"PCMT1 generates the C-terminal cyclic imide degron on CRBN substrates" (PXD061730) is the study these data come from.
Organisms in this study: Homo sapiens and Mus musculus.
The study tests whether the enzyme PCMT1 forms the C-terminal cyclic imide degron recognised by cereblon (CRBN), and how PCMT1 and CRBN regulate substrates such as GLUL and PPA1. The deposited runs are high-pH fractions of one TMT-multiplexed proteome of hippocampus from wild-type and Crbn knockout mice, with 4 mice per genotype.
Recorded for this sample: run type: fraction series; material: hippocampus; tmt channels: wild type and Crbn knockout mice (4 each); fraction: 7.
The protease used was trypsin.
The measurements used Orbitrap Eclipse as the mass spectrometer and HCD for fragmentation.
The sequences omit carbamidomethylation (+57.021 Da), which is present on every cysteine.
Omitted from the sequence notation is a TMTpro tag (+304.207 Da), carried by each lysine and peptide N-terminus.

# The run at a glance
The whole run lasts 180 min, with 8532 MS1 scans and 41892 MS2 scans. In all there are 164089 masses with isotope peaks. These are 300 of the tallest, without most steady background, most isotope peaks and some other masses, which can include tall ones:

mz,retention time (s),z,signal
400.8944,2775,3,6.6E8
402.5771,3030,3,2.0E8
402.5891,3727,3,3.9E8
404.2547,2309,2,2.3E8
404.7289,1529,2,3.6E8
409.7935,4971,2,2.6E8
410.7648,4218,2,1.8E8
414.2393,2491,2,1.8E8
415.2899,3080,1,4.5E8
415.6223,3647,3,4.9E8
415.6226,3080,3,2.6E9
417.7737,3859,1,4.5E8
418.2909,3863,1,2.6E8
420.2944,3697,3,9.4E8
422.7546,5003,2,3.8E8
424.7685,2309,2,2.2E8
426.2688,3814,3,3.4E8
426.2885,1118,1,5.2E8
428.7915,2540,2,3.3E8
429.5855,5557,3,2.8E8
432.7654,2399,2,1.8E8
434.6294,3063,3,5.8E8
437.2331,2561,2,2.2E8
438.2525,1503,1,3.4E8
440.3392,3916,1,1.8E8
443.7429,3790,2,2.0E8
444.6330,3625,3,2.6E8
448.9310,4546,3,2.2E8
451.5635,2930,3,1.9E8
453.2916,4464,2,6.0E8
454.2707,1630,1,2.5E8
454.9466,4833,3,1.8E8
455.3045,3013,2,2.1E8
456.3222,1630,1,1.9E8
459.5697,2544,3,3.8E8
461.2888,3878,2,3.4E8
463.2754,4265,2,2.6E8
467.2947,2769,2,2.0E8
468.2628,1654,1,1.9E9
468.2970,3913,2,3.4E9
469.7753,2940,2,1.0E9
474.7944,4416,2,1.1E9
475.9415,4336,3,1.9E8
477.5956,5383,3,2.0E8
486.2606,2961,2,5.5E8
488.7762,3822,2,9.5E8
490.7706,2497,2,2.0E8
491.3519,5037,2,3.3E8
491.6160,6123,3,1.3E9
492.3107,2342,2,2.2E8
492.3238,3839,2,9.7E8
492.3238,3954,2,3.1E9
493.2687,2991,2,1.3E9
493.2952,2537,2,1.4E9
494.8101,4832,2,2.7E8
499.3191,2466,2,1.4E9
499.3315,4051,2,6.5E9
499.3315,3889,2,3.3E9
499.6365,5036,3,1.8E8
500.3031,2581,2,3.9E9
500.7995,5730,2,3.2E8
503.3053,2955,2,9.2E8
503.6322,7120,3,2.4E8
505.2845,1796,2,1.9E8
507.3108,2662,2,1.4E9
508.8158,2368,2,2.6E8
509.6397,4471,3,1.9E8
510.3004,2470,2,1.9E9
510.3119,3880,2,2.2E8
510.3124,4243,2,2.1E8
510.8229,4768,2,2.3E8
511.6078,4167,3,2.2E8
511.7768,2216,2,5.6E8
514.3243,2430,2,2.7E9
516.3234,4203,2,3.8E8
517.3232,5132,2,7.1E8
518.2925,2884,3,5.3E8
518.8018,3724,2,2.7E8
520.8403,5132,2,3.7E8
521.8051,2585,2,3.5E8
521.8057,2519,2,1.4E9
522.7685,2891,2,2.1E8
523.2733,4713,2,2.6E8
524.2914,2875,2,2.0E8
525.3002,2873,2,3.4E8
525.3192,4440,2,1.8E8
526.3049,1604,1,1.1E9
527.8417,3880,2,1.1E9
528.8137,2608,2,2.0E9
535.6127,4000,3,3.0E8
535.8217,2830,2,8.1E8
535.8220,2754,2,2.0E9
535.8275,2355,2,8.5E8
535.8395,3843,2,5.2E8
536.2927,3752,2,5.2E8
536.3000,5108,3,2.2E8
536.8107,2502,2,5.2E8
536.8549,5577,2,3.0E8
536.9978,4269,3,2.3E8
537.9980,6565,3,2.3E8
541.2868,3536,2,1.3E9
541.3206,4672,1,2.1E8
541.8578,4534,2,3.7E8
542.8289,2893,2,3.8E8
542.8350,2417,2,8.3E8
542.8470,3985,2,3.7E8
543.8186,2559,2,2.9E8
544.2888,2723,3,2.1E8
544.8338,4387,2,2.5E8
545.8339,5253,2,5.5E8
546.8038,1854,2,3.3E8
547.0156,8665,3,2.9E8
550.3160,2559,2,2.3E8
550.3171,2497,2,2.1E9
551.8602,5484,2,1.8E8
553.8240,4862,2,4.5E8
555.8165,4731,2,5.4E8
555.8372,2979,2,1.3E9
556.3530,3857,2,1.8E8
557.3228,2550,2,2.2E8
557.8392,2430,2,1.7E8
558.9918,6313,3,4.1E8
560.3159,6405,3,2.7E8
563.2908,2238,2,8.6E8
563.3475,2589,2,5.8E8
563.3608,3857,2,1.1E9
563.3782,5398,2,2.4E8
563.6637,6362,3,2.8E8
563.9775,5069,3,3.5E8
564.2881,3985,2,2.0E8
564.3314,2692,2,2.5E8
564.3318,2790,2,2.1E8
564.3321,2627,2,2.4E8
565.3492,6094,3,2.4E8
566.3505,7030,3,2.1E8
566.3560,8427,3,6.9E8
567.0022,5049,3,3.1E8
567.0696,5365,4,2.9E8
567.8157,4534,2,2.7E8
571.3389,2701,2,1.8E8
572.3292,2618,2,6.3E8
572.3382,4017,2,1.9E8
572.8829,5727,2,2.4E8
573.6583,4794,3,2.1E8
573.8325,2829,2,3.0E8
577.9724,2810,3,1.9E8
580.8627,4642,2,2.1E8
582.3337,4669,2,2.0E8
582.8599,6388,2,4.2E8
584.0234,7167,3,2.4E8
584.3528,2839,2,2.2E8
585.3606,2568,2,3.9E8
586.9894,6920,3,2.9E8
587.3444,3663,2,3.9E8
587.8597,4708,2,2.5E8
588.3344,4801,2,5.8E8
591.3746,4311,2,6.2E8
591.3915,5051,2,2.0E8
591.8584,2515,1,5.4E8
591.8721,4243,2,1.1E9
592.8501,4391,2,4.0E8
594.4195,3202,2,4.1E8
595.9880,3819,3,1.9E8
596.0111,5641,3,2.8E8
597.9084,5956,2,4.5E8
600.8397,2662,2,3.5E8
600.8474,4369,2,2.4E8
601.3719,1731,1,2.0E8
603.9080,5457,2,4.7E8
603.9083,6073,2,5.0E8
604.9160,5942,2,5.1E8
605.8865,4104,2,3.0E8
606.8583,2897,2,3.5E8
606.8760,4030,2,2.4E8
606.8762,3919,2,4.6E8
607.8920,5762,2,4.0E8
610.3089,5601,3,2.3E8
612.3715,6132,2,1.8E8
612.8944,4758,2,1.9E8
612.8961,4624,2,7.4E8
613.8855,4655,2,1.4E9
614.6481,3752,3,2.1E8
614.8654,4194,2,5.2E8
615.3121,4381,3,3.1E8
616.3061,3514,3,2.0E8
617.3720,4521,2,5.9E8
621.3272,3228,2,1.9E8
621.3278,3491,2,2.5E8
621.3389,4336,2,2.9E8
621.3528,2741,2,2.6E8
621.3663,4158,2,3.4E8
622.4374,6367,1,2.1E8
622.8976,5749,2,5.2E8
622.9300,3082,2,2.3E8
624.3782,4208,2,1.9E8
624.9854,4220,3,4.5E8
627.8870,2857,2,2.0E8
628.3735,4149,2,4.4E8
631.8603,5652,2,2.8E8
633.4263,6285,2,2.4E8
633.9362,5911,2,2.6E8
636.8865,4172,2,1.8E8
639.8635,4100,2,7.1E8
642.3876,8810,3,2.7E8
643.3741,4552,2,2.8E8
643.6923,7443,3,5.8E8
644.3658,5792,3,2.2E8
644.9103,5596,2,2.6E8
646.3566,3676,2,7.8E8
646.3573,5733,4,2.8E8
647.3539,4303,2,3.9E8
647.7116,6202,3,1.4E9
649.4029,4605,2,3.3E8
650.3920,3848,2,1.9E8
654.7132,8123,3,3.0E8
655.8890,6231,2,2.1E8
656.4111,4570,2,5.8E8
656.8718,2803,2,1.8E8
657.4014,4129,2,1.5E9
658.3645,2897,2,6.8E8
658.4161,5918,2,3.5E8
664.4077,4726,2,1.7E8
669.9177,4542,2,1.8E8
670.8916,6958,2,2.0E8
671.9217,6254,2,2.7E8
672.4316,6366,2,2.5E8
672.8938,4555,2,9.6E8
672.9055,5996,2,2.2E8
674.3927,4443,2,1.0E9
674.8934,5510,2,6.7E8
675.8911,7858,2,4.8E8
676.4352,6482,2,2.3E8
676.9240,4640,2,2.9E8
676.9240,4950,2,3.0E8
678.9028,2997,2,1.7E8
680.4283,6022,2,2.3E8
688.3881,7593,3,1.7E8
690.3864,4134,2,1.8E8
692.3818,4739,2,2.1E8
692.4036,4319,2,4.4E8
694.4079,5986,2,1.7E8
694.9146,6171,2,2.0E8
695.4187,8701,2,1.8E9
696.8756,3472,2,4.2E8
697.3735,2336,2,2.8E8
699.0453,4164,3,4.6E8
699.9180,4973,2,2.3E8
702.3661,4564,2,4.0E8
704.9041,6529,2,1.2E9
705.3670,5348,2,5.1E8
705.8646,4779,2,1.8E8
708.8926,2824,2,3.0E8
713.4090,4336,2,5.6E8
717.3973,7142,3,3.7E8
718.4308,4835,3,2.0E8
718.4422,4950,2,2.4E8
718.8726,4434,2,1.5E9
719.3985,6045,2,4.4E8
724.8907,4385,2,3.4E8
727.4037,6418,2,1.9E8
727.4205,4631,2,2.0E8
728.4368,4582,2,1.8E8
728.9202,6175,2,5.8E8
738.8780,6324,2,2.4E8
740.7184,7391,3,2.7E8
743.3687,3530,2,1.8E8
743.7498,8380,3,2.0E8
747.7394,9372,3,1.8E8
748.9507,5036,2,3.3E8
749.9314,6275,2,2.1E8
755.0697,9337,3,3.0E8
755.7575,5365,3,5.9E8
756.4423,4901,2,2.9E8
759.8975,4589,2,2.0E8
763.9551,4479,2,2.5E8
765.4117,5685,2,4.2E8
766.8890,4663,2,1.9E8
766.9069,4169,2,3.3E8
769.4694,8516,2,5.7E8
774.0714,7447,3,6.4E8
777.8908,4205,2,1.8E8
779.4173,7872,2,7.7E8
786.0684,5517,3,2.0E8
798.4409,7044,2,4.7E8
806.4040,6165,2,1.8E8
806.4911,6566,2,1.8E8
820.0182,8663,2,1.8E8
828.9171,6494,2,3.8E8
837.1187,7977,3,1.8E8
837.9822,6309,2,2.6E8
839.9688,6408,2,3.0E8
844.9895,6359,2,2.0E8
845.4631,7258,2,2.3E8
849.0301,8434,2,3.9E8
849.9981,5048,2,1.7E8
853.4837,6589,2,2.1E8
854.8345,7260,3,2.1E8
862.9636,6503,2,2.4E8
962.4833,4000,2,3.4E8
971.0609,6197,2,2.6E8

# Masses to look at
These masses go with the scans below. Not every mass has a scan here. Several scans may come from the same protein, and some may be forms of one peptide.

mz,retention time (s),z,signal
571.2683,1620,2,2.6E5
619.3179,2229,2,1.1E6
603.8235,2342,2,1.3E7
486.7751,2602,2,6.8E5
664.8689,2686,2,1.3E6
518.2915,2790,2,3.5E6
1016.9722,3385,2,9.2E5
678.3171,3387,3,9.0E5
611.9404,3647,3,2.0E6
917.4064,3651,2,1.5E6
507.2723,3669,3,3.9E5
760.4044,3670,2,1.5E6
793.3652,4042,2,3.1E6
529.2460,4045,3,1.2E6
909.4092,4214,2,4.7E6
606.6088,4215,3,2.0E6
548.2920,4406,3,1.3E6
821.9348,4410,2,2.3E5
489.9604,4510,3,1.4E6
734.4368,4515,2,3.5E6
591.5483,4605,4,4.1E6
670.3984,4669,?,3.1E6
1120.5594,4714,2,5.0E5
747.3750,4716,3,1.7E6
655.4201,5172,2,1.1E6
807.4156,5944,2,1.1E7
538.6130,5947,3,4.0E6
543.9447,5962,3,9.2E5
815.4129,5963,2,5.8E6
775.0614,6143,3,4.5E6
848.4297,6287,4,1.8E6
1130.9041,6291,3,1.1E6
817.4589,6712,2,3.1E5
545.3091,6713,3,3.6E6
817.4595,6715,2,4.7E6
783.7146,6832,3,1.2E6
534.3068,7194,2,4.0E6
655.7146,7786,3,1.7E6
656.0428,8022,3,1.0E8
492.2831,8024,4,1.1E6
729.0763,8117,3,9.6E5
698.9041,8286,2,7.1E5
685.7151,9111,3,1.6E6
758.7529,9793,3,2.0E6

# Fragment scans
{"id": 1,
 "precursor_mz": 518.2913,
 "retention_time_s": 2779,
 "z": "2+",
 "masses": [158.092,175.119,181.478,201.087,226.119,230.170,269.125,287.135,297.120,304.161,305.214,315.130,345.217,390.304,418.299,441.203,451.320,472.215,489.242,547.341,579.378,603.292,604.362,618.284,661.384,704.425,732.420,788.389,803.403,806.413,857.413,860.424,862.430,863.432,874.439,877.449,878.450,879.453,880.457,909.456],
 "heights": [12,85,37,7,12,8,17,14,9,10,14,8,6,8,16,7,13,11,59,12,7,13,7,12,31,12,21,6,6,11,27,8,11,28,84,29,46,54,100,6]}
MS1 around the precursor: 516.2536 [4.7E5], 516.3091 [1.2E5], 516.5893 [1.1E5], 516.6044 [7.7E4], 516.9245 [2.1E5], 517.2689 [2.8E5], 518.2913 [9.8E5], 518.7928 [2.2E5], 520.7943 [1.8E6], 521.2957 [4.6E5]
Annotated peaks: y_1 +R (175.119), y_2 +E (304.161), y_5 +GGA (489.242), y_6 +E (618.284), b_1 +L (418.299), b_2 +E (547.341), b_3 +G (604.362), b_4 +G (661.384), b_5 +A (732.420), y_1-NH3 (158.092), y_2-NH3 (287.135), y_5-NH3 (472.215), a_1 (390.304), a_5 (704.425), internal EGGA (315.130), cleaved tag (305.214)
Best match: LEGGAER
Posterior probability: 0.99

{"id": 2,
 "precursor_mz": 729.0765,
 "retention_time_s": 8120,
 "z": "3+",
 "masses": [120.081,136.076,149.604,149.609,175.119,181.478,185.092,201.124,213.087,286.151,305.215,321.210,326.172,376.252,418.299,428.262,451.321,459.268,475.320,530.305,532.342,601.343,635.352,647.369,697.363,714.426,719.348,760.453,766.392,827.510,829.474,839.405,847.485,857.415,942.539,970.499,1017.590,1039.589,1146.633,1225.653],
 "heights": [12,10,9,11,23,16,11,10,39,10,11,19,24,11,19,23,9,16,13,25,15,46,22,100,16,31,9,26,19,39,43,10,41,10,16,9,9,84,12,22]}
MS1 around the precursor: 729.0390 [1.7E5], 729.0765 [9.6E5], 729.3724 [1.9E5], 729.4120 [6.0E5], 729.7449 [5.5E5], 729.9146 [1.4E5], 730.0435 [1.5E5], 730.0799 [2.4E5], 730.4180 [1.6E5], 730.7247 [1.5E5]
Annotated peaks: y_1 +R (175.119), y_4 +GVQ (459.268), y_5 +A (530.305), y_6 +A (601.343), y_7 +L (714.426), y_8 +L (827.510), y_9 +D (942.539), y_10 +P (1039.589), y_12 +GE (1225.653), b_1 +L (418.299), b_2 +N (532.342), b_3 +D (647.369), b_4 +I (760.453), b_5 +S (847.485), b_7 +LG (1017.590), b_8 +E (1146.633), y_2-NH3 (286.151), b_5-H2O (829.474), internal PD-CO (185.092), internal IS (201.124), internal PD (213.087), internal PDL (326.172), cleaved tag (305.215)
Best match: LNDISLGEPDLLAAGVQR
Posterior probability: 0.99

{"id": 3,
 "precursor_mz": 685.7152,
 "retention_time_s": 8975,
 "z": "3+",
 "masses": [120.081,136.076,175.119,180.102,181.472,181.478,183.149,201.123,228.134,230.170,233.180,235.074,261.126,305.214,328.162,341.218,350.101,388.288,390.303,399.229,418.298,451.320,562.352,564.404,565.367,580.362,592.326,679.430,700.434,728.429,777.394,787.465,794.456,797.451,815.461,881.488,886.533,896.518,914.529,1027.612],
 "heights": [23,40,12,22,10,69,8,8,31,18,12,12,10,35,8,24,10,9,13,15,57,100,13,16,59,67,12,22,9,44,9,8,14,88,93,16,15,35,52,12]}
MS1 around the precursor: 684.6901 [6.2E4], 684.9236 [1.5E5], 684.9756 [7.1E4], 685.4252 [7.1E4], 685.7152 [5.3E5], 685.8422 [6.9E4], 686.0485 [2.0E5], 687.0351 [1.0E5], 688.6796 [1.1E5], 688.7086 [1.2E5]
Annotated peaks: y_1 +K (451.320), y_2 +E (580.362), y_3 +V (679.430), y_4 +D (794.456), y_5 +S (881.488), b_1 +L (418.298), b_2 +F (565.367), b_3 +Y (728.429), b_4 +S (815.461), b_5 +V (914.529), b_6 +L (1027.612), y_2-H2O (562.352), b_4-H2O (797.451), b_5-H2O (896.518), a_1 (390.303), a_3 (700.434), a_4 (787.465), a_5 (886.533), internal M[Oxidation]S (235.074), internal LM[Oxidation] (261.126), internal M[Oxidation]SD (350.101), Imm-F (120.081), Imm-Y (136.076), cleaved tag (305.214)
Best match: LFYSVLM[Oxidation]SDVEK
Posterior probability: 0.99

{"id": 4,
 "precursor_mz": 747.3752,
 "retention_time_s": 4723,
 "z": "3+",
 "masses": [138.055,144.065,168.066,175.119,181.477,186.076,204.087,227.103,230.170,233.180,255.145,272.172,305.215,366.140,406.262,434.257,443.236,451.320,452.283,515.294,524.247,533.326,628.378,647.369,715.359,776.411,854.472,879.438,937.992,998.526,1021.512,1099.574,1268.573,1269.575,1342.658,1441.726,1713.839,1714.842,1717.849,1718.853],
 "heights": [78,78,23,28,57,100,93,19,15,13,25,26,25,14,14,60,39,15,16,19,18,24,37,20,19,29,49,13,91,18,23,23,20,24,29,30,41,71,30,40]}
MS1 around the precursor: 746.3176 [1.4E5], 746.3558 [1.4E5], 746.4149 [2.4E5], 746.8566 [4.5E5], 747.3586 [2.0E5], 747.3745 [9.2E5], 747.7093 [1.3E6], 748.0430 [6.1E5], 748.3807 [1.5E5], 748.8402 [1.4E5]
Annotated peaks: y_1 +R (175.119), y_2 +P (272.172), y_5 +SGV (515.294), y_6 +L (628.378), y_8 +PE (854.472), y_10 +GS (998.526), y_11 +T (1099.574), y_14 +GGE (1342.658), y_15 +V (1441.726), b_1 +E (434.257), b_2 +V (533.326), b_4 +GG (647.369), b_5 +E (776.411), b_8 +TGS (1021.512), y_2-NH3 (255.145), a_1 (406.262), oxonium HexNAc fragment (138.055), oxonium HexNAc fragment (144.065), oxonium HexNAc-2H2O (168.066), oxonium HexNAc-H2O (186.076), oxonium HexNAc (204.087), oxonium HexHexNAc (366.140), Y0++ (937.992), internal PE (227.103), cleaved tag (305.215)
Best match: EVGGETGSPELSGVPR with O-linked sugar of composition HexNAc1Hex1 (+365.132 Da); the site is not settled
Posterior probability: 0.90

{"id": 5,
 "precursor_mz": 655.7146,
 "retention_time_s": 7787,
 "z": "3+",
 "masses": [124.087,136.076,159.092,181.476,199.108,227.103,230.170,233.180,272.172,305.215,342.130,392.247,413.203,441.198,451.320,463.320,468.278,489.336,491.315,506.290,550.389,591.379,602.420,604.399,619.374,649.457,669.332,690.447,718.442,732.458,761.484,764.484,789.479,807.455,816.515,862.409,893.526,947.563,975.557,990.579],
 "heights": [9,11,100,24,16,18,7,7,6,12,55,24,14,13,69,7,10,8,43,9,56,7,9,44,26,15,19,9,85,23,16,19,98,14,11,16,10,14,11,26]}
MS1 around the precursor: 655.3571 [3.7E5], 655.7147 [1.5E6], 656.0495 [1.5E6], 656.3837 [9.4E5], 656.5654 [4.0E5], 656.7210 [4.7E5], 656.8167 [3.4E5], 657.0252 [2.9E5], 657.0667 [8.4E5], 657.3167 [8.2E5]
Annotated peaks: y_1 +K (451.320), y_2 +V (550.389), y_3 +V (649.457), y_4 +D (764.484), y_5 +E (893.526), y_6 +P (990.579), b_1 +S (392.247), b_2 +V (491.315), b_3 +L (604.399), b_4 +N (718.442), b_5 +A (789.479), b_6 +W (975.557), a_2 (463.320), a_4 (690.447), a_5 (761.484), a_6 (947.563), internal PE-CO (199.108), internal PE (227.103), internal PED (342.130), internal PEDV (441.198), Imm-W (159.092), cleaved tag (305.215)
Best match: SVLNAWPEDVVK
Posterior probability: 0.99

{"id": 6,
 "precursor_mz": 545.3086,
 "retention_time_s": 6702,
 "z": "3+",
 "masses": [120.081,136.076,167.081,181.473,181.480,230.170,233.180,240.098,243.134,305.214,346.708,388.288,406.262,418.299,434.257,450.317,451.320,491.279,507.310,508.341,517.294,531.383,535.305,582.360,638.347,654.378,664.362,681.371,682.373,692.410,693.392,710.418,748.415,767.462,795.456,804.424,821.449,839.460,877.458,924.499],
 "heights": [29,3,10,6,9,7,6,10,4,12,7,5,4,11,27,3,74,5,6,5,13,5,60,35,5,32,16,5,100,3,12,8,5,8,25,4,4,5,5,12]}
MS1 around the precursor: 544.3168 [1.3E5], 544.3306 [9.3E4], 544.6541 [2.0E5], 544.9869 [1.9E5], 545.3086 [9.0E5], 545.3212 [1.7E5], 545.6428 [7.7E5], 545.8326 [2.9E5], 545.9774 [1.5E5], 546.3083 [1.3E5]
Annotated peaks: y_1 +K (451.320), y_2 +M (582.360), y_3 +Q (710.418), y_4 +E (839.460), b_1 +E (434.257), b_2 +T (535.305), b_3 +F (682.373), b_4 +I (795.456), b_5 +E (924.499), y_3-H2O (692.410), y_3-NH3 (693.392), y_4-H2O (821.449), b_2-H2O (517.294), b_3-H2O (664.362), a_1 (406.262), a_2 (507.310), a_3 (654.378), a_4 (767.462), internal IE (243.134), Imm-F (120.081), cleaved tag (305.214)
Best match: ETFIEQMK
Posterior probability: 0.99

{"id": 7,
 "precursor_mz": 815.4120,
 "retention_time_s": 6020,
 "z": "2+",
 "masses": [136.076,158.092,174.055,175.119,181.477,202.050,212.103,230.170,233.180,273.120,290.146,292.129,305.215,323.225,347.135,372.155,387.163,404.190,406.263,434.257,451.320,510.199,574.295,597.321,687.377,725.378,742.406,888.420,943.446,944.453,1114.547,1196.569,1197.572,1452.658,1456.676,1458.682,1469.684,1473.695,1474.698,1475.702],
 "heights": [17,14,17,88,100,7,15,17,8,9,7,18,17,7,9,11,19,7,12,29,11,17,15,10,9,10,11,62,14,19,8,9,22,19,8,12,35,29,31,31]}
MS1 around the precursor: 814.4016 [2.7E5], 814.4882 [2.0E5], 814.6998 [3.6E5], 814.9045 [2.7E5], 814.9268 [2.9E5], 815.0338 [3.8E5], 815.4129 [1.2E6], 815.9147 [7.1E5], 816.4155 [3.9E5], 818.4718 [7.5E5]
Annotated peaks: y_1 +R (175.119), y_2 +D (290.146), y_3 +N (404.190), y_5 +GL (574.295), y_6 +I (687.377), y_9 +YQW[Dioxidation] (1196.569), b_1 +E (434.257), b_2 +Y (597.321), b_3 +Q (725.378), b_4 +W[Dioxidation] (943.446), y_1-NH3 (158.092), y_2-NH3 (273.120), y_3-NH3 (387.163), y_7-NH3 (888.420), a_1 (406.263), internal YQ (292.129), internal QW[Dioxidation] (347.135), internal YQW[Dioxidation] (510.199), Imm-Y (136.076), cleaved tag (305.215)
Best match: EYQW[Dioxidation]IGLNDR
Posterior probability: 0.90

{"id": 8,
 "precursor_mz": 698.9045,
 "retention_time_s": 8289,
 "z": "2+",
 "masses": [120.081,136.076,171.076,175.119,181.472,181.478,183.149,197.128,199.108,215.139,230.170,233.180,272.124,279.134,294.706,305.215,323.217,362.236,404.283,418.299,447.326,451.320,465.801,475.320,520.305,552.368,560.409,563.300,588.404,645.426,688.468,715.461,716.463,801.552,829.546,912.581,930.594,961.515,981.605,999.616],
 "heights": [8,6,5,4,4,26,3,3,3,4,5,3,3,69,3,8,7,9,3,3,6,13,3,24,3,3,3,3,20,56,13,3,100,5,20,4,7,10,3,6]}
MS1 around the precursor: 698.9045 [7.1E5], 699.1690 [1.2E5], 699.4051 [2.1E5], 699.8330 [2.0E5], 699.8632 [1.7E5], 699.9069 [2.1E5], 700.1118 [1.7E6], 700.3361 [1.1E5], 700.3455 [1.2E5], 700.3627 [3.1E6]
Annotated peaks: y_2 +PY (279.134), b_1 +G (362.236), b_2 +L (475.320), b_3 +L (588.404), b_4 +G (645.426), b_5 +A (716.463), b_6 +L (829.546), b_7 +T (930.594), b_7-H2O (912.581), b_8-H2O (999.616), a_2 (447.326), a_3 (560.409), a_5 (688.468), a_6 (801.552), internal LT-H2O (197.128), internal TP (199.108), internal LT (215.139), Imm-Y (136.076), cleaved tag (305.215)
Best match: GLLGALTSTPY
Posterior probability: 0.99

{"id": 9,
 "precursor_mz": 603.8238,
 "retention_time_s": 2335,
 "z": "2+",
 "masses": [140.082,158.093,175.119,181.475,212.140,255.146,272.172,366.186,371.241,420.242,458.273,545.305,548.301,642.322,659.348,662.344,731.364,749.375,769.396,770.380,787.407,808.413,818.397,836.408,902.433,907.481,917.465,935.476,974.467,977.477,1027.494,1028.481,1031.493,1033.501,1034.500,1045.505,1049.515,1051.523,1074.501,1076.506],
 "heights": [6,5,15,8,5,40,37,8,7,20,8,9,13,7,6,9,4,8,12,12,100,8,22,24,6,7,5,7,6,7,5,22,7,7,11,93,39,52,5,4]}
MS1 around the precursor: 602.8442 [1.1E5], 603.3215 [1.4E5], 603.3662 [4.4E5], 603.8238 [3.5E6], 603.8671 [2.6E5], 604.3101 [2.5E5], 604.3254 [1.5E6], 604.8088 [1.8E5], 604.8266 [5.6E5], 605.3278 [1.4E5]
Annotated peaks: y_1 +R (175.119), y_2 +P (272.172), y_3 +V (371.241), y_4 +S (458.273), y_5 +S (545.305), y_6 +N (659.348), y_7 +Q (787.407), b_1 +D (420.242), b_2 +Q (548.301), b_3 +N (662.344), b_4 +S (749.375), b_5 +S (836.408), b_6 +V (935.476), y_1-NH3 (158.093), y_2-NH3 (255.146), y_6-NH3 (642.322), y_7-H2O (769.396), y_7-NH3 (770.380), b_4-H2O (731.364), b_5-H2O (818.397), b_6-H2O (917.465), a_5 (808.413), a_6 (907.481)
Best match: DQNSSVPR
Posterior probability: 0.99

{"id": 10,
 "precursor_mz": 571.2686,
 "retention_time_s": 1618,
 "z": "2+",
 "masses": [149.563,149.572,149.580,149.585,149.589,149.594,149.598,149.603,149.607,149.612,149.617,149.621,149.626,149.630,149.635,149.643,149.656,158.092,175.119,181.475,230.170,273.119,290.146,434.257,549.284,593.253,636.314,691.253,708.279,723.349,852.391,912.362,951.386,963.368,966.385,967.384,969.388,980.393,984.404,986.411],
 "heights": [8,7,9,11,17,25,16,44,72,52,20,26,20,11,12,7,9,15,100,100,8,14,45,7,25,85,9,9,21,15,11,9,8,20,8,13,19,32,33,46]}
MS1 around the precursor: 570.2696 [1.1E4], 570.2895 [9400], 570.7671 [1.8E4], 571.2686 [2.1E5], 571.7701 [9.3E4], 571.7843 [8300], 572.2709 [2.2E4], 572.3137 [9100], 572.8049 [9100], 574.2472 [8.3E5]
Annotated peaks: y_1 +R (175.119), y_2 +D (290.146), y_5 +SSE (593.253), y_6 +D (708.279), b_1 +E (434.257), b_2 +D (549.284), b_3 +S (636.314), b_4 +S (723.349), b_5 +E (852.391), y_1-NH3 (158.092), y_2-NH3 (273.119), y_6-NH3 (691.253)
Best match: EDSSEDR
Posterior probability: 0.99

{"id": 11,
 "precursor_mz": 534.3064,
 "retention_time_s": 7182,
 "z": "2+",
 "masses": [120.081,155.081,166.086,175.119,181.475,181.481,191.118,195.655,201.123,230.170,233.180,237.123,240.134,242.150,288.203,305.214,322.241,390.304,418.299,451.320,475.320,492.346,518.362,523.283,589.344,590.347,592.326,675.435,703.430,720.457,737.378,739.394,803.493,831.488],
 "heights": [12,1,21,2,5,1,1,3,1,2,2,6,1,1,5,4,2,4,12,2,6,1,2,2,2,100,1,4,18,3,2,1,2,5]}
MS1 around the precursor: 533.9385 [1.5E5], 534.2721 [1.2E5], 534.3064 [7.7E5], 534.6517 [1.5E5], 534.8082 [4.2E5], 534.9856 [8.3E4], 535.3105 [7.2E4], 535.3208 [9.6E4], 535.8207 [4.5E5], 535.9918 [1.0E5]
Annotated peaks: -
Best match: unassigned

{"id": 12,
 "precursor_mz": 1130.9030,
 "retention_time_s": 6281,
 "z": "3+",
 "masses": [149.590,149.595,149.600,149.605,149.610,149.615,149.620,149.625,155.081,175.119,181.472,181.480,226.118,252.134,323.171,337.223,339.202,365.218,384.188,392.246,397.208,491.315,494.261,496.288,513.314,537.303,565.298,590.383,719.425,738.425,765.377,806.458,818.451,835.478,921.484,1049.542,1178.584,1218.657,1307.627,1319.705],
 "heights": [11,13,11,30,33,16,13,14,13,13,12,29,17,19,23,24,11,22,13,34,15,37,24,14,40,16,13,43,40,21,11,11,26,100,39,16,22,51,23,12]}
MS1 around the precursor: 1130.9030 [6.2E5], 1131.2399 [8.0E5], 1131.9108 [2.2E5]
Annotated peaks: y_1 +R (175.119), y_4 +PLQ (513.314), y_6 +PQ (738.425), y_7 +P (835.478), y_11 (1218.657), y_12 +T (1319.705), b_1 +S (392.246), b_2 +V (491.315), b_3 +V (590.383), b_4 +E (719.425), b_5 +S (806.458), b_6 +D (921.484), b_7 +Q (1049.542), b_8 +E (1178.584), b_9 +E (1307.627), y_4-NH3 (496.288), y_7-NH3 (818.451), internal PG (155.081), internal QP (226.118), internal PPG (252.134), internal QPP (323.171), internal QPL (339.202), internal PPGL (365.218), internal PSAQ (384.188), internal PGLE (397.208), internal PPGLE (494.261), internal PPGLEA (565.298)
Best match: SVVESDQEEPPGLEAAETPSAQPPQPLQR
Posterior probability: 0.99

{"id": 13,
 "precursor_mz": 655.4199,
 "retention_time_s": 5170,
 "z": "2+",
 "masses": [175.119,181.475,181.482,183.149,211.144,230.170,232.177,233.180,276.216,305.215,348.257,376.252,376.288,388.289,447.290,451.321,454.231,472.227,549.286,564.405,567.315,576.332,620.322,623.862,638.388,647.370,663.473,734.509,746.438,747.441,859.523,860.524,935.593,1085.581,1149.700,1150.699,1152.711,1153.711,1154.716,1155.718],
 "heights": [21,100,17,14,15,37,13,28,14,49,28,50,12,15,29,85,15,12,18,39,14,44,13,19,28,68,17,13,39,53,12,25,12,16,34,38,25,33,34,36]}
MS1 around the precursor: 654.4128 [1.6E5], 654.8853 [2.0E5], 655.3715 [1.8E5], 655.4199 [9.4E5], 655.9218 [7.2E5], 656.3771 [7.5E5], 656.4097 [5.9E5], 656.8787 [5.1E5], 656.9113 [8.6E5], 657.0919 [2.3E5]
Annotated peaks: y_1 +K (451.321), y_2 +L (564.405), y_3 +V (663.473), y_4 +A (734.509), b_1 +A (376.252), b_2 +A (447.290), b_3 +E (576.332), b_4 +A (647.370), b_5 +V (746.438), b_6 +L (859.523), a_1 (348.257), cleaved tag (305.215)
Best match: AAEAVLK
Posterior probability: 0.99

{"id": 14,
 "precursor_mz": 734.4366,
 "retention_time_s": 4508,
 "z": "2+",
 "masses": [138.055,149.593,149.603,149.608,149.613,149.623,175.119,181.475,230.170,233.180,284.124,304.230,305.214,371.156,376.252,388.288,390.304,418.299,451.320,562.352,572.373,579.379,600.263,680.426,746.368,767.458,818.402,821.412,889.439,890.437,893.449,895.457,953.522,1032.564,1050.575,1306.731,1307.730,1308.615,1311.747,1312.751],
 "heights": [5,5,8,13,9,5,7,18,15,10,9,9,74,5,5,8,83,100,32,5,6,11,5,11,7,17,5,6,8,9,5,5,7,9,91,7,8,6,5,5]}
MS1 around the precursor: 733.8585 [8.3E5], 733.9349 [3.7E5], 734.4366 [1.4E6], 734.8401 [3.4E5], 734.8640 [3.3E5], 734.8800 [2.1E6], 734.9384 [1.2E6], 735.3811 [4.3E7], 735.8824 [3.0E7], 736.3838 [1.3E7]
Annotated peaks: y_1 +K (451.320), y_2 +Q (579.379), y_3 +T (680.426), y_4 +S (767.458), y_6 +GE (953.522), y_7 +P (1050.575), b_1 +I (418.299), b_3 +PG (572.373), y_2-NH3 (562.352), y_7-H2O (1032.564), a_1 (390.304), internal PGE (284.124), internal PGES (371.156), internal PGESTQ (600.263), cleaved tag (305.214)
Best match: IPGESTQK
Posterior probability: 0.99

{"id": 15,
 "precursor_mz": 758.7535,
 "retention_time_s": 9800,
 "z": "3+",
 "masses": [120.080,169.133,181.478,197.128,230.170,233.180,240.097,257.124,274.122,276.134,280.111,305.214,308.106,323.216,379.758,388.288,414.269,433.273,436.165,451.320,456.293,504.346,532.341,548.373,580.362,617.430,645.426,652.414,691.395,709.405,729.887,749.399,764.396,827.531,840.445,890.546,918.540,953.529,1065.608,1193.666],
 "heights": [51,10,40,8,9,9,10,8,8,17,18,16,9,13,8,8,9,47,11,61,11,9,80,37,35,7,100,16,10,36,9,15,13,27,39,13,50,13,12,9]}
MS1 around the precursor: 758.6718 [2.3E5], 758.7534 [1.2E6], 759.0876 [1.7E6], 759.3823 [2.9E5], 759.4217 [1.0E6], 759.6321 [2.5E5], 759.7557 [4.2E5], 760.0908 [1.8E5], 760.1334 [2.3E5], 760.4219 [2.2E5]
Annotated peaks: y_1 +K (451.320), y_2 +E (580.362), y_3 +E (709.405), y_4 +M (840.445), y_5 +L (953.529), b_1 +Q (433.273), b_2 +V (532.341), b_3 +L (645.426), b_5 +LC (918.540), b_6 +F (1065.608), b_7 +Q (1193.666), y_3-H2O (691.395), a_2 (504.346), a_3 (617.430), a_5 (890.546), internal QQ (257.124), internal LC (274.122), internal FQ (276.134), internal CF-CO (280.111), internal CF (308.106), internal CFQ (436.165), Imm-F (120.080), cleaved tag (305.214)
Best match: QVLLCFQQLMEEK
Posterior probability: 0.99

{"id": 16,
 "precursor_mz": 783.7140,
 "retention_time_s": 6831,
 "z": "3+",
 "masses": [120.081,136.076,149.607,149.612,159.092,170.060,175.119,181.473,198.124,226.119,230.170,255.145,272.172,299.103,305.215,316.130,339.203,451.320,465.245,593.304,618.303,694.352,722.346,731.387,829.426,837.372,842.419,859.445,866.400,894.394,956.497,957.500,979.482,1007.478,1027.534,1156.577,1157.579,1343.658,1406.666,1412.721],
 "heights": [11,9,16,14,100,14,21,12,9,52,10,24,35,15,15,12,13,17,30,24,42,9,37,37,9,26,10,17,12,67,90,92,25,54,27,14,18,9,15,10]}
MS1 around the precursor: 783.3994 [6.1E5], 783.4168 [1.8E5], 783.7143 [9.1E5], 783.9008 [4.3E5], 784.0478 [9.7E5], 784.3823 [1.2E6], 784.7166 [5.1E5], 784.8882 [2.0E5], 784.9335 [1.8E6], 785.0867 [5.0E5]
Annotated peaks: y_1 +R (175.119), y_2 +P (272.172), y_5 +SCV (618.303), y_6 +I (731.387), y_7 +Q (859.445), y_8 +P (956.497), y_9 +A (1027.534), y_10 +E (1156.577), b_1 +C (465.245), b_2 +Q (593.304), b_3 +E (722.346), b_4 +N[Deamidated] (837.372), b_5 +G (894.394), b_6 +L (1007.478), y_2-NH3 (255.145), y_7-NH3 (842.419), a_3 (694.352), a_5 (866.400), a_6 (979.482), internal PQ-CO (198.124), internal PQ (226.119), internal WE (316.130), internal PQI (339.203), Imm-W (159.092), cleaved tag (305.215), y_8 iso1 (957.500), y_10 iso1 (1157.579)
Best match: CQEN[Deamidated]GLWEAPQISCVPR
Posterior probability: 0.99

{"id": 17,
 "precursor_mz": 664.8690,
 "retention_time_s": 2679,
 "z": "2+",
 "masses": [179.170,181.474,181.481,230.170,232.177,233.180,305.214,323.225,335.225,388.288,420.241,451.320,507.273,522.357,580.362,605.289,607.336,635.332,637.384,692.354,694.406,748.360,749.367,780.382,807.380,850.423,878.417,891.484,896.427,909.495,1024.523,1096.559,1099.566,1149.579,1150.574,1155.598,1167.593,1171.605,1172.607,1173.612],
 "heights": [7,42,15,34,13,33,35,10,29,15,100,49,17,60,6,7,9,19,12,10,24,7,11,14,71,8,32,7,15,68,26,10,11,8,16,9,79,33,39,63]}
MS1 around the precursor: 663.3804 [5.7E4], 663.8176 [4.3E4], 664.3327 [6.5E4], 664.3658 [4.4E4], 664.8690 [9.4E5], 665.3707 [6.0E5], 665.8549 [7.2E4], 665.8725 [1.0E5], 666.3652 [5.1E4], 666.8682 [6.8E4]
Annotated peaks: y_1 +K (451.320), y_2 +A (522.357), y_3 +D (637.384), y_4 +G (694.406), y_6 +SQ (909.495), b_1 +D (420.241), b_2 +S (507.273), b_3 +Q (635.332), b_4 +G (692.354), b_5 +D (807.380), b_6 +A (878.417), y_6-H2O (891.484), a_3 (607.336), a_6 (850.423), cleaved tag (305.214)
Best match: DSQGDAK
Posterior probability: 0.99

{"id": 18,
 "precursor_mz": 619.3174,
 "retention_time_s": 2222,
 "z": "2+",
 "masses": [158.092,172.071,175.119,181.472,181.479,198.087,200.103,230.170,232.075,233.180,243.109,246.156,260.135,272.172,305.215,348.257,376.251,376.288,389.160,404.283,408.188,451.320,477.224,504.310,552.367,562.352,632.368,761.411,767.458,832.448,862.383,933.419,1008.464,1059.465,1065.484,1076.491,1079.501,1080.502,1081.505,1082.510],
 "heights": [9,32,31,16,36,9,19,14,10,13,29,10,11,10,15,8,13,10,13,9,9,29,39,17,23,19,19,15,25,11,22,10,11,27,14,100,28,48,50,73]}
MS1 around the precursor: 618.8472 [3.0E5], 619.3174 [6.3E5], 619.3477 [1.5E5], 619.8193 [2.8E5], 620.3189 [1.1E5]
Annotated peaks: y_1 +R (175.119), y_2 +A (246.156), y_4 +AC (477.224), y_8 (862.383), b_1 +A (376.251), b_3 +GA (504.310), b_4 +Q (632.368), b_5 +E (761.411), b_6 +A (832.448), y_1-NH3 (158.092), y_3-NH3 (389.160), a_1 (348.257), cleaved tag (305.215)
Best match: AGAQEACAR
Posterior probability: 0.99

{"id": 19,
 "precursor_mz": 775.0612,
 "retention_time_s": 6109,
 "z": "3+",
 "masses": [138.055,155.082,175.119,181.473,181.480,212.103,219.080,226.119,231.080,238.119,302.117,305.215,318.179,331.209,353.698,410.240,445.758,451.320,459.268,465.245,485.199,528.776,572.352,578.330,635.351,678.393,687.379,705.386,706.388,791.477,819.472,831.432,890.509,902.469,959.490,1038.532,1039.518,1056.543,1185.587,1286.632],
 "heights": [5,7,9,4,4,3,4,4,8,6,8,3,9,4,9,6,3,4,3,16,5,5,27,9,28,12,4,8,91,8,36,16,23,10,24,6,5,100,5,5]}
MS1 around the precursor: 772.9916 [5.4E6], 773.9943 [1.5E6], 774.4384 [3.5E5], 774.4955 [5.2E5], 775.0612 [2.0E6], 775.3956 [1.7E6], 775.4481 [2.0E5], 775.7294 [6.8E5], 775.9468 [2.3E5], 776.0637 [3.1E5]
Annotated peaks: y_1 +R (175.119), y_3 +GV (331.209), y_4 +Q (459.268), y_5 +L (572.352), y_6 +D (687.379), y_8 +GS (831.432), y_9 +A (902.469), y_10 +G (959.490), y_11 +P (1056.543), y_11++ (528.776), y_12 +E (1185.587), y_13 +T (1286.632), b_1 +C (465.245), b_2 +I (578.330), b_3 +G (635.351), b_4 +A (706.388), b_5 +I (819.472), b_6 +A (890.509), y_11-H2O (1038.532), y_11-NH3 (1039.518), a_4 (678.393), a_5 (791.477), internal PG (155.082), internal AM[Oxidation] (219.080), internal PGA (226.119), internal PGAGSD (485.199), cleaved tag (305.215)
Best match: CIGAIAM[Oxidation]TEPGAGSDLQGVR
Posterior probability: 0.99

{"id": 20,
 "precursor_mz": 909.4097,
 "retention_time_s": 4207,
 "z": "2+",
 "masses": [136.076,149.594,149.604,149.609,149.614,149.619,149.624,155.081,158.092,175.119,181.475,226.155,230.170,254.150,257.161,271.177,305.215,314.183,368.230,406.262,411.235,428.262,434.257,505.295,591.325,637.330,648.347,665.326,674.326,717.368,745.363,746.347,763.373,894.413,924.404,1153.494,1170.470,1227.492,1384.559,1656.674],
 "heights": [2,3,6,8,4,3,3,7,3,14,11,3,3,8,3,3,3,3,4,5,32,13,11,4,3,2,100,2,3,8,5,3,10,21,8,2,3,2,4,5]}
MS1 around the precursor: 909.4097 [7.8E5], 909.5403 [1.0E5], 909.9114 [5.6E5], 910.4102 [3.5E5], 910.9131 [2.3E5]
Annotated peaks: y_1 +R (175.119), y_4 +PGV (428.262), y_5 +Y (591.325), y_6 +G (648.347), y_7 +D (763.373), y_8 +M (894.413), y_11 +SGD (1153.494), y_13 +AC (1384.559), b_1 +E (434.257), b_2 +A (505.295), b_3 +C (665.326), b_6 +SGD (924.404), b_8 +MD (1170.470), b_9 +G (1227.492), y_1-NH3 (158.092), y_2-NH3 (257.161), y_3-NH3 (314.183), y_4-NH3 (411.235), y_7-H2O (745.363), y_7-NH3 (746.347), a_1 (406.262), a_3 (637.330), internal PG (155.081), internal PGV (254.150), Imm-Y (136.076), cleaved tag (305.215)
Best match: EACSGDMDGYPGVR
Posterior probability: 0.99

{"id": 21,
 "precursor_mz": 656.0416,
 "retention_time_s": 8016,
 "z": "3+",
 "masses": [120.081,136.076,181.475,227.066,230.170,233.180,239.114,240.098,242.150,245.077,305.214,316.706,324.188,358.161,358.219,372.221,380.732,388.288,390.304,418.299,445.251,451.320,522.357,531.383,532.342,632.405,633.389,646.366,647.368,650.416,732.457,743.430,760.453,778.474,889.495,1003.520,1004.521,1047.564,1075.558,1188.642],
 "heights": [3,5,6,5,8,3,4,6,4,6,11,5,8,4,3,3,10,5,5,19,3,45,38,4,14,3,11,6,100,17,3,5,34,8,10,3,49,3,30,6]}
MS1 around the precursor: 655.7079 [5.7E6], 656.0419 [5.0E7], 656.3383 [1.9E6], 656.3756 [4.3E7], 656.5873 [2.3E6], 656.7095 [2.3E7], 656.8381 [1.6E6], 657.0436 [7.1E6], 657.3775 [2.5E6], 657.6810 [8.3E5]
Annotated peaks: y_1 +K (451.320), y_2 +A (522.357), y_3 +Q (650.416), y_4 +Q (778.474), b_1 +L (418.299), b_2 +N (532.342), b_3 +D (647.368), b_4 +L (760.453), b_5 +E (889.495), b_6 +D (1004.521), b_7 +A (1075.558), b_8 +L (1188.642), y_3-H2O (632.405), y_3-NH3 (633.389), b_4-NH3 (743.430), a_1 (390.304), a_4 (732.457), a_7 (1047.564), internal ED-H2O (227.066), internal LQ (242.150), internal ED (245.077), internal DLE (358.161), cleaved tag (305.214)
Best match: LNDLEDALQQAK
Posterior probability: 0.99

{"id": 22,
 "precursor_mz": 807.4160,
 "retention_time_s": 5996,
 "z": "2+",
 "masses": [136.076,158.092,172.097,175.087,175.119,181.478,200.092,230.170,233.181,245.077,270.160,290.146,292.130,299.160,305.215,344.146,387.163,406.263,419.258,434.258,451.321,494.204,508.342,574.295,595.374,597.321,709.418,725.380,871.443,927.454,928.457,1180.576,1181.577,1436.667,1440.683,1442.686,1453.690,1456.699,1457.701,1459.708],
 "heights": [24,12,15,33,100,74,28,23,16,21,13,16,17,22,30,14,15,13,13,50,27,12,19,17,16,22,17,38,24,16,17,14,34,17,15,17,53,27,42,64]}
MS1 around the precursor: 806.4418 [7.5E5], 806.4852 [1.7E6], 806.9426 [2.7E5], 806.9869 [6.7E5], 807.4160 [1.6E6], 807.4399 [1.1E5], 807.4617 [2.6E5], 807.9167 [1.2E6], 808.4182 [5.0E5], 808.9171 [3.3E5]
Against scan 7, this peptide measures about 15.99 Da lighter. Shared peaks include that scan's b_1, b_2, b_3, y_1, y_2 and y_5. Shifted by that mass: scan 7's b_4 to 927.454, y_9 to 1180.576.
Annotated peaks: y_1 +R (175.119), y_2 +D (290.146), y_5 +GLN (574.295), y_9 (1180.576), b_1 +E (434.258), b_2 +Y (597.321), b_3 +Q (725.380), b_4 +W[Oxidation] (927.454), y_1-NH3 (158.092), y_3-NH3 (387.163), y_7-H2O (871.443), a_1 (406.263), internal YQW[Oxidation] (494.204), Imm-Y (136.076), cleaved tag (305.215), b_4 iso1 (928.457)
Best match: EYQW[Oxidation]IGLNDR
Posterior probability: 0.90

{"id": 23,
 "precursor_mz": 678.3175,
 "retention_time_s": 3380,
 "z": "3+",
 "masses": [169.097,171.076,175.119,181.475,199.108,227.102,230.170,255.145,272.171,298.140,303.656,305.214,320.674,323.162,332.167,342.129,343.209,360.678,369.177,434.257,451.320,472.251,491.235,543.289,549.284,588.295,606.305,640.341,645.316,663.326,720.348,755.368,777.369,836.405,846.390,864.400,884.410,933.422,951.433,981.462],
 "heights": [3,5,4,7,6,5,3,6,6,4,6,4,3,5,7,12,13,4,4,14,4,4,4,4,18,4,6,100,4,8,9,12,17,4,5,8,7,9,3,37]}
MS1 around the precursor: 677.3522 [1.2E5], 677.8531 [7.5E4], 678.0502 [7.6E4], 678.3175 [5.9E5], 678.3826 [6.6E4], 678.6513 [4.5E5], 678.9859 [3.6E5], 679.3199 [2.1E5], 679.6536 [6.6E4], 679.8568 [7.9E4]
Annotated peaks: y_1 +R (175.119), y_2 +P (272.171), y_3 +A (343.209), y_4 +E (472.251), y_5 +A (543.289), y_6 +P (640.341), y_6++ (320.674), y_7 +D (755.368), y_8 +E (884.410), y_9 +P (981.462), y_9++ (491.235), b_1 +E (434.257), b_2 +D (549.284), b_3 +G (606.305), b_4 +G (663.326), b_5 +G (720.348), b_6 +G (777.369), b_7 +S (864.400), b_8 +S (951.433), y_2-NH3 (255.145), b_3-H2O (588.295), b_4-H2O (645.316), b_7-H2O (846.390), b_8-H2O (933.422), a_7 (836.405), internal PA (169.097), internal TP (199.108), internal PE (227.102), internal PAE (298.140), internal PED (342.129), internal PAEA (369.177), cleaved tag (305.214)
Best match: EDGGGGSSTPEDPAEAPR
Posterior probability: 0.99

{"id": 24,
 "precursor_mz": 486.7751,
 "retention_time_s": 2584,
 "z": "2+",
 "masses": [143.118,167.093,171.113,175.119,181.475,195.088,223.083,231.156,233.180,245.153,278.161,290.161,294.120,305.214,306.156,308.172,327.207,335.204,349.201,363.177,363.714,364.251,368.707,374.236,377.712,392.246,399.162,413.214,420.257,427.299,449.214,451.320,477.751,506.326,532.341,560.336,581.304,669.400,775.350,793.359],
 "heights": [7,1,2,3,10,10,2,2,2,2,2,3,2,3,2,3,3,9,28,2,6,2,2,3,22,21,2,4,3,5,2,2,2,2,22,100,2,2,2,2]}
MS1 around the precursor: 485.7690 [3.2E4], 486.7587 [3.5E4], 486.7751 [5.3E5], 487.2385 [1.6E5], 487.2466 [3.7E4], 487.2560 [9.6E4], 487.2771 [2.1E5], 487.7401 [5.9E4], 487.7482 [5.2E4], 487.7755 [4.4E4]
Annotated peaks: y_4 (413.214), y_6 +PA (581.304), b_1 +S (392.246), b_3 +PA (560.336), b_4++ +H (349.201), b_5++ +G (377.712), b_5-H2O++ (368.707), a_1 (364.251), a_3 (532.341), internal GI-CO (143.118), internal HG-CO (167.093), internal GI (171.113), internal HG (195.088), internal PAH (306.156), internal HGI (308.172), internal PAHG (363.177), cleaved tag (305.214)
Best match: SPAHGIS
Posterior probability: 0.75

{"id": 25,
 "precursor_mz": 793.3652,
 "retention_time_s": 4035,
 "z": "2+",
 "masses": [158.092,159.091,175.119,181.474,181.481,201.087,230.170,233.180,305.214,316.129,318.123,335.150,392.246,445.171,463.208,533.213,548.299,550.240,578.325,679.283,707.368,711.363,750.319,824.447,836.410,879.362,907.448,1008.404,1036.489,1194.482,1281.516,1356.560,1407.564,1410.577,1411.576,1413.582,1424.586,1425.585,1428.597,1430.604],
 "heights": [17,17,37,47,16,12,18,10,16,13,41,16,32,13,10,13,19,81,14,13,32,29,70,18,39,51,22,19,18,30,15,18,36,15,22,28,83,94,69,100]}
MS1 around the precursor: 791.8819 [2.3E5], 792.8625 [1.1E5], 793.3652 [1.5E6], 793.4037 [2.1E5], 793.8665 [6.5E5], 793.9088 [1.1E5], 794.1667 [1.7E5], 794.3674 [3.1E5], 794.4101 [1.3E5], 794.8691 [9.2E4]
Annotated peaks: y_1 +R (175.119), y_2 +C (335.150), y_3 +Q (463.208), y_4 +S (550.240), y_5 +E (679.283), y_6 +A (750.319), y_7 +E (879.362), y_8 +E (1008.404), y_9 +W (1194.482), b_1 +S (392.246), b_2 +W (578.325), b_3 +E (707.368), b_4 +E (836.410), b_5 +A (907.448), b_6 +E (1036.489), y_1-NH3 (158.092), y_2-NH3 (318.123), y_4-NH3 (533.213), internal EA (201.087), internal WE (316.129), internal WEE (445.171), Imm-W (159.091), cleaved tag (305.214)
Best match: SWEEAESQCR
Posterior probability: 0.99

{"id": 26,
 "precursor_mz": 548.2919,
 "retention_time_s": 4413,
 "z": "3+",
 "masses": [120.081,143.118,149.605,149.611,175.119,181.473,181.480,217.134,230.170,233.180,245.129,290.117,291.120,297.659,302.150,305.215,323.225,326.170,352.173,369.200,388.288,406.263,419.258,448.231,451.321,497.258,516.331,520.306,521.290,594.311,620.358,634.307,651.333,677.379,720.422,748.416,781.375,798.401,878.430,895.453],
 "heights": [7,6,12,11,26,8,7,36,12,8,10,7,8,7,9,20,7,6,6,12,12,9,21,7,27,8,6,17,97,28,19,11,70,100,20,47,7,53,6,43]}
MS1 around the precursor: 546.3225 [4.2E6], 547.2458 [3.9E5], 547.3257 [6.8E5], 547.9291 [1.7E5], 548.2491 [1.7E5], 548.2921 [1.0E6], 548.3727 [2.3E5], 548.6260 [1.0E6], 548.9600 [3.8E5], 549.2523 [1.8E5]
Annotated peaks: y_1 +R (175.119), y_3 +GH (369.200), y_4 +Q (497.258), y_5 +P (594.311), y_5++ (297.659), y_6 +G (651.333), y_6++ (326.170), y_7 +F (798.401), y_8 +P (895.453), y_8++ (448.231), b_1 +T (406.263), b_2 +D (521.290), b_3 +V (620.358), b_4 +G (677.379), b_5 +A (748.416), y_3-NH3 (352.173), y_6-NH3 (634.307), y_7-NH3 (781.375), y_8-NH3 (878.430), a_5 (720.422), internal PF-CO (217.134), internal PF (245.129), internal PFG (302.150), Imm-F (120.081), cleaved tag (305.215)
Best match: TDVGAPFGPQGHR
Posterior probability: 0.99

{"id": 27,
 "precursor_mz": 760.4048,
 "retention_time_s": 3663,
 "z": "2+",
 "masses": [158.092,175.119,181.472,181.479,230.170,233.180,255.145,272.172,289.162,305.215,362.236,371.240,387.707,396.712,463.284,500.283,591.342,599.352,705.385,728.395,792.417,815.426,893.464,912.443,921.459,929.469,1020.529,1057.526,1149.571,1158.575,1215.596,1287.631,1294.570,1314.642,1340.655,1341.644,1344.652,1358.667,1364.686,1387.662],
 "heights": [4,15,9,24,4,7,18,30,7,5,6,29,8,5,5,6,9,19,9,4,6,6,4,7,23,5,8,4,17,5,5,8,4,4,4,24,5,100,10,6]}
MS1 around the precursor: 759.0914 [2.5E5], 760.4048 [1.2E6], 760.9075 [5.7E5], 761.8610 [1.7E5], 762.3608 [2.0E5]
Annotated peaks: y_1 +R (175.119), y_2 +P (272.172), y_3 +V (371.240), y_4 +E (500.283), y_5 +V (599.352), y_6 +E (728.395), y_7 +S (815.426), y_8 +N (929.469), y_9 +Q (1057.526), y_10 +T (1158.575), b_1 +G (362.236), b_2 +T (463.284), b_3 +Q (591.342), b_4 +N (705.385), b_5 +S (792.417), b_6 +E (921.459), b_7 +V (1020.529), b_8 +E (1149.571), y_1-NH3 (158.092), y_2-NH3 (255.145), y_8-NH3 (912.443), a_6 (893.464), cleaved tag (305.215)
Best match: GTQNSEVEVPR
Posterior probability: 0.99

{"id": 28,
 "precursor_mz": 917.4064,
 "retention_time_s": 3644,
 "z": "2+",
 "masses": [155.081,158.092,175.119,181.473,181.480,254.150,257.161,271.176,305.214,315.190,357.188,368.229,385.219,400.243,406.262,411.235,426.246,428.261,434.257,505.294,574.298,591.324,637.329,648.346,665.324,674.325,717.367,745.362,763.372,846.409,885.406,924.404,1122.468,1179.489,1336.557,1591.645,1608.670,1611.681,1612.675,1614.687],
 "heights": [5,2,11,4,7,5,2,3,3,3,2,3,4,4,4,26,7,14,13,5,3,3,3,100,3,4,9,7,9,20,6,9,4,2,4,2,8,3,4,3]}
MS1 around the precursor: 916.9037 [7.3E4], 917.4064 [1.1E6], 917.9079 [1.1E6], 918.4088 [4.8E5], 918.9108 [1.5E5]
Against scan 20, this peptide measures about 15.99 Da heavier. Shared peaks include scan 20's b_2, b_3, b_6, y_1, y_4, y_5, y_6 and y_7.
Annotated peaks: y_1 +R (175.119), y_4 +PGV (428.261), y_5 +Y (591.324), y_6 +G (648.346), y_7 +D (763.372), b_1 +E (434.257), b_2 +A (505.294), b_3 +C (665.324), b_6 +SGD (924.404), y_1-NH3 (158.092), y_2-NH3 (257.161), y_4-NH3 (411.235), y_5-NH3 (574.298), y_7-H2O (745.362), y_8-CH4SO (846.409), y_13-CH4SO (1336.557), b_8-CH4SO (1122.468), b_9-CH4SO (1179.489), a_1 (406.262), a_3 (637.329), precursor-CH4SO++ (885.406), internal PG (155.081), internal PGV (254.150), cleaved tag (305.214)
Best match: EACSGDM[Oxidation]DGYPGVR
Posterior probability: 0.99

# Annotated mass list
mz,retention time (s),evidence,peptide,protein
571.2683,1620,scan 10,EDSSEDR,Bcan
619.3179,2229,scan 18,AGAQEACAR,Bcan
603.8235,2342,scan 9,DQNSSVPR,Wnk2
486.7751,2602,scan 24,SPAHGIS (uncertain),"Acadl, if the peptide is right"
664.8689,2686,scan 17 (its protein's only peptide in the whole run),DSQGDAK,Dop1a (rests on one peptide)
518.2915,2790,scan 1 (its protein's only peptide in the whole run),LEGGAER,H1f10 (rests on one peptide)
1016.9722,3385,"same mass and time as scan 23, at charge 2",EDGGGGSSTPEDPAEAPR,Bcan
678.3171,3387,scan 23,EDGGGGSSTPEDPAEAPR,Bcan
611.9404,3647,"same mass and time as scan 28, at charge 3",EACSGDM[Oxidation]DGYPGVR,Bcan
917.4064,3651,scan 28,EACSGDM[Oxidation]DGYPGVR,Bcan
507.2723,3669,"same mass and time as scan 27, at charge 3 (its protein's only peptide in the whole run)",GTQNSEVEVPR,Pgcka1 (rests on one peptide)
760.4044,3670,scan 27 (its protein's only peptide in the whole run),GTQNSEVEVPR,Pgcka1 (rests on one peptide)
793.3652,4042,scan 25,SWEEAESQCR,Bcan
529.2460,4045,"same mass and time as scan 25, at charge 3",SWEEAESQCR,Bcan
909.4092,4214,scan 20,EACSGDMDGYPGVR,Bcan
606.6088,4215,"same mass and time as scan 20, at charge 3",EACSGDMDGYPGVR,Bcan
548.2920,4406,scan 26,TDVGAPFGPQGHR,Bcl9
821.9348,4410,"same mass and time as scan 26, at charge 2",TDVGAPFGPQGHR,Bcl9
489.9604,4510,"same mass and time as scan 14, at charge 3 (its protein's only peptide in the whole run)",IPGESTQK,Nit2 (rests on one peptide)
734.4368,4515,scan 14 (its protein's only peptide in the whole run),IPGESTQK,Nit2 (rests on one peptide)
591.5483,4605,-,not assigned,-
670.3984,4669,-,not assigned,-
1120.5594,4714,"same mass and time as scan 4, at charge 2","EVGGETGSPELSGVPR plus O-linked sugar of composition HexNAc1Hex1 (+365.132 Da), site not determined",Bcan
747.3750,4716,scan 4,"EVGGETGSPELSGVPR and O-linked sugar of composition HexNAc1Hex1 (+365.132 Da), position not fixed by the fragments",Bcan
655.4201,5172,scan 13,AAEAVLK,Bcl9
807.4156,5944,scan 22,EYQW[Oxidation]IGLNDR,Bcan
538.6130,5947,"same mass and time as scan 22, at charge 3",EYQW[Oxidation]IGLNDR,Bcan
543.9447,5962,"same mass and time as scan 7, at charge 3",EYQW[Dioxidation]IGLNDR,Bcan
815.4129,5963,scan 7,EYQW[Dioxidation]IGLNDR,Bcan
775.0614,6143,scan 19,CIGAIAM[Oxidation]TEPGAGSDLQGVR,Acadl
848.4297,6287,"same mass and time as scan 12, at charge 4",SVVESDQEEPPGLEAAETPSAQPPQPLQR,Wnk2
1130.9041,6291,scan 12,SVVESDQEEPPGLEAAETPSAQPPQPLQR,Wnk2
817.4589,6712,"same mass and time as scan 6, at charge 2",ETFIEQMK,Wnk2
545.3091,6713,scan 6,ETFIEQMK,Wnk2
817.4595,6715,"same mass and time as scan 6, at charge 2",ETFIEQMK,Wnk2
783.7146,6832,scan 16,CQEN[Deamidated]GLWEAPQISCVPR,Bcan
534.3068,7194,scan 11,not assigned,-
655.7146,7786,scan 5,SVLNAWPEDVVK,Me1
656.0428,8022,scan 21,LNDLEDALQQAK,"KRT1 of Homo sapiens (or a close relative), a contaminant"
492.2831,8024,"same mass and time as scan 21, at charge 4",LNDLEDALQQAK,"KRT1 of Homo sapiens (or a close relative), a contaminant"
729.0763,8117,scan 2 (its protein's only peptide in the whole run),LNDISLGEPDLLAAGVQR,Dok6 (rests on one peptide)
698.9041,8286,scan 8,GLLGALTSTPY,Cyrib
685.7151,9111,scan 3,LFYSVLM[Oxidation]SDVEK,Me1
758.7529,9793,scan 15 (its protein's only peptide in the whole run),QVLLCFQQLMEEK,Dtymk (rests on one peptide)

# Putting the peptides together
- Scans 3 and 5: 2 peptides of NADP-dependent malic enzyme (Me1, P06801). These scans cover residues 85-96 and 135-146 of its 572 residues.
- Scans 4, 7, 10, 16, 18, 20, 22, 23, 25 and 28: 8 peptides of Brevican core protein (Bcan, Q61361). These scans cover residues 27-33, 172-180, 221-234, 407-424, 539-554, 684-693, 717-726 and 834-850 of its 883 residues.
- Scans 6, 9 and 12: 3 peptides of Serine/threonine-protein kinase WNK2 (Wnk2, Q3UH66). These scans cover residues 45-73, 1192-1199 and 1636-1643 of its 2149 residues.
- Scans 13 and 26: 2 peptides of B-cell CLL/lymphoma 9 protein (Bcl9, Q9D219). These scans cover residues 188-194 and 424-436 of its 1425 residues.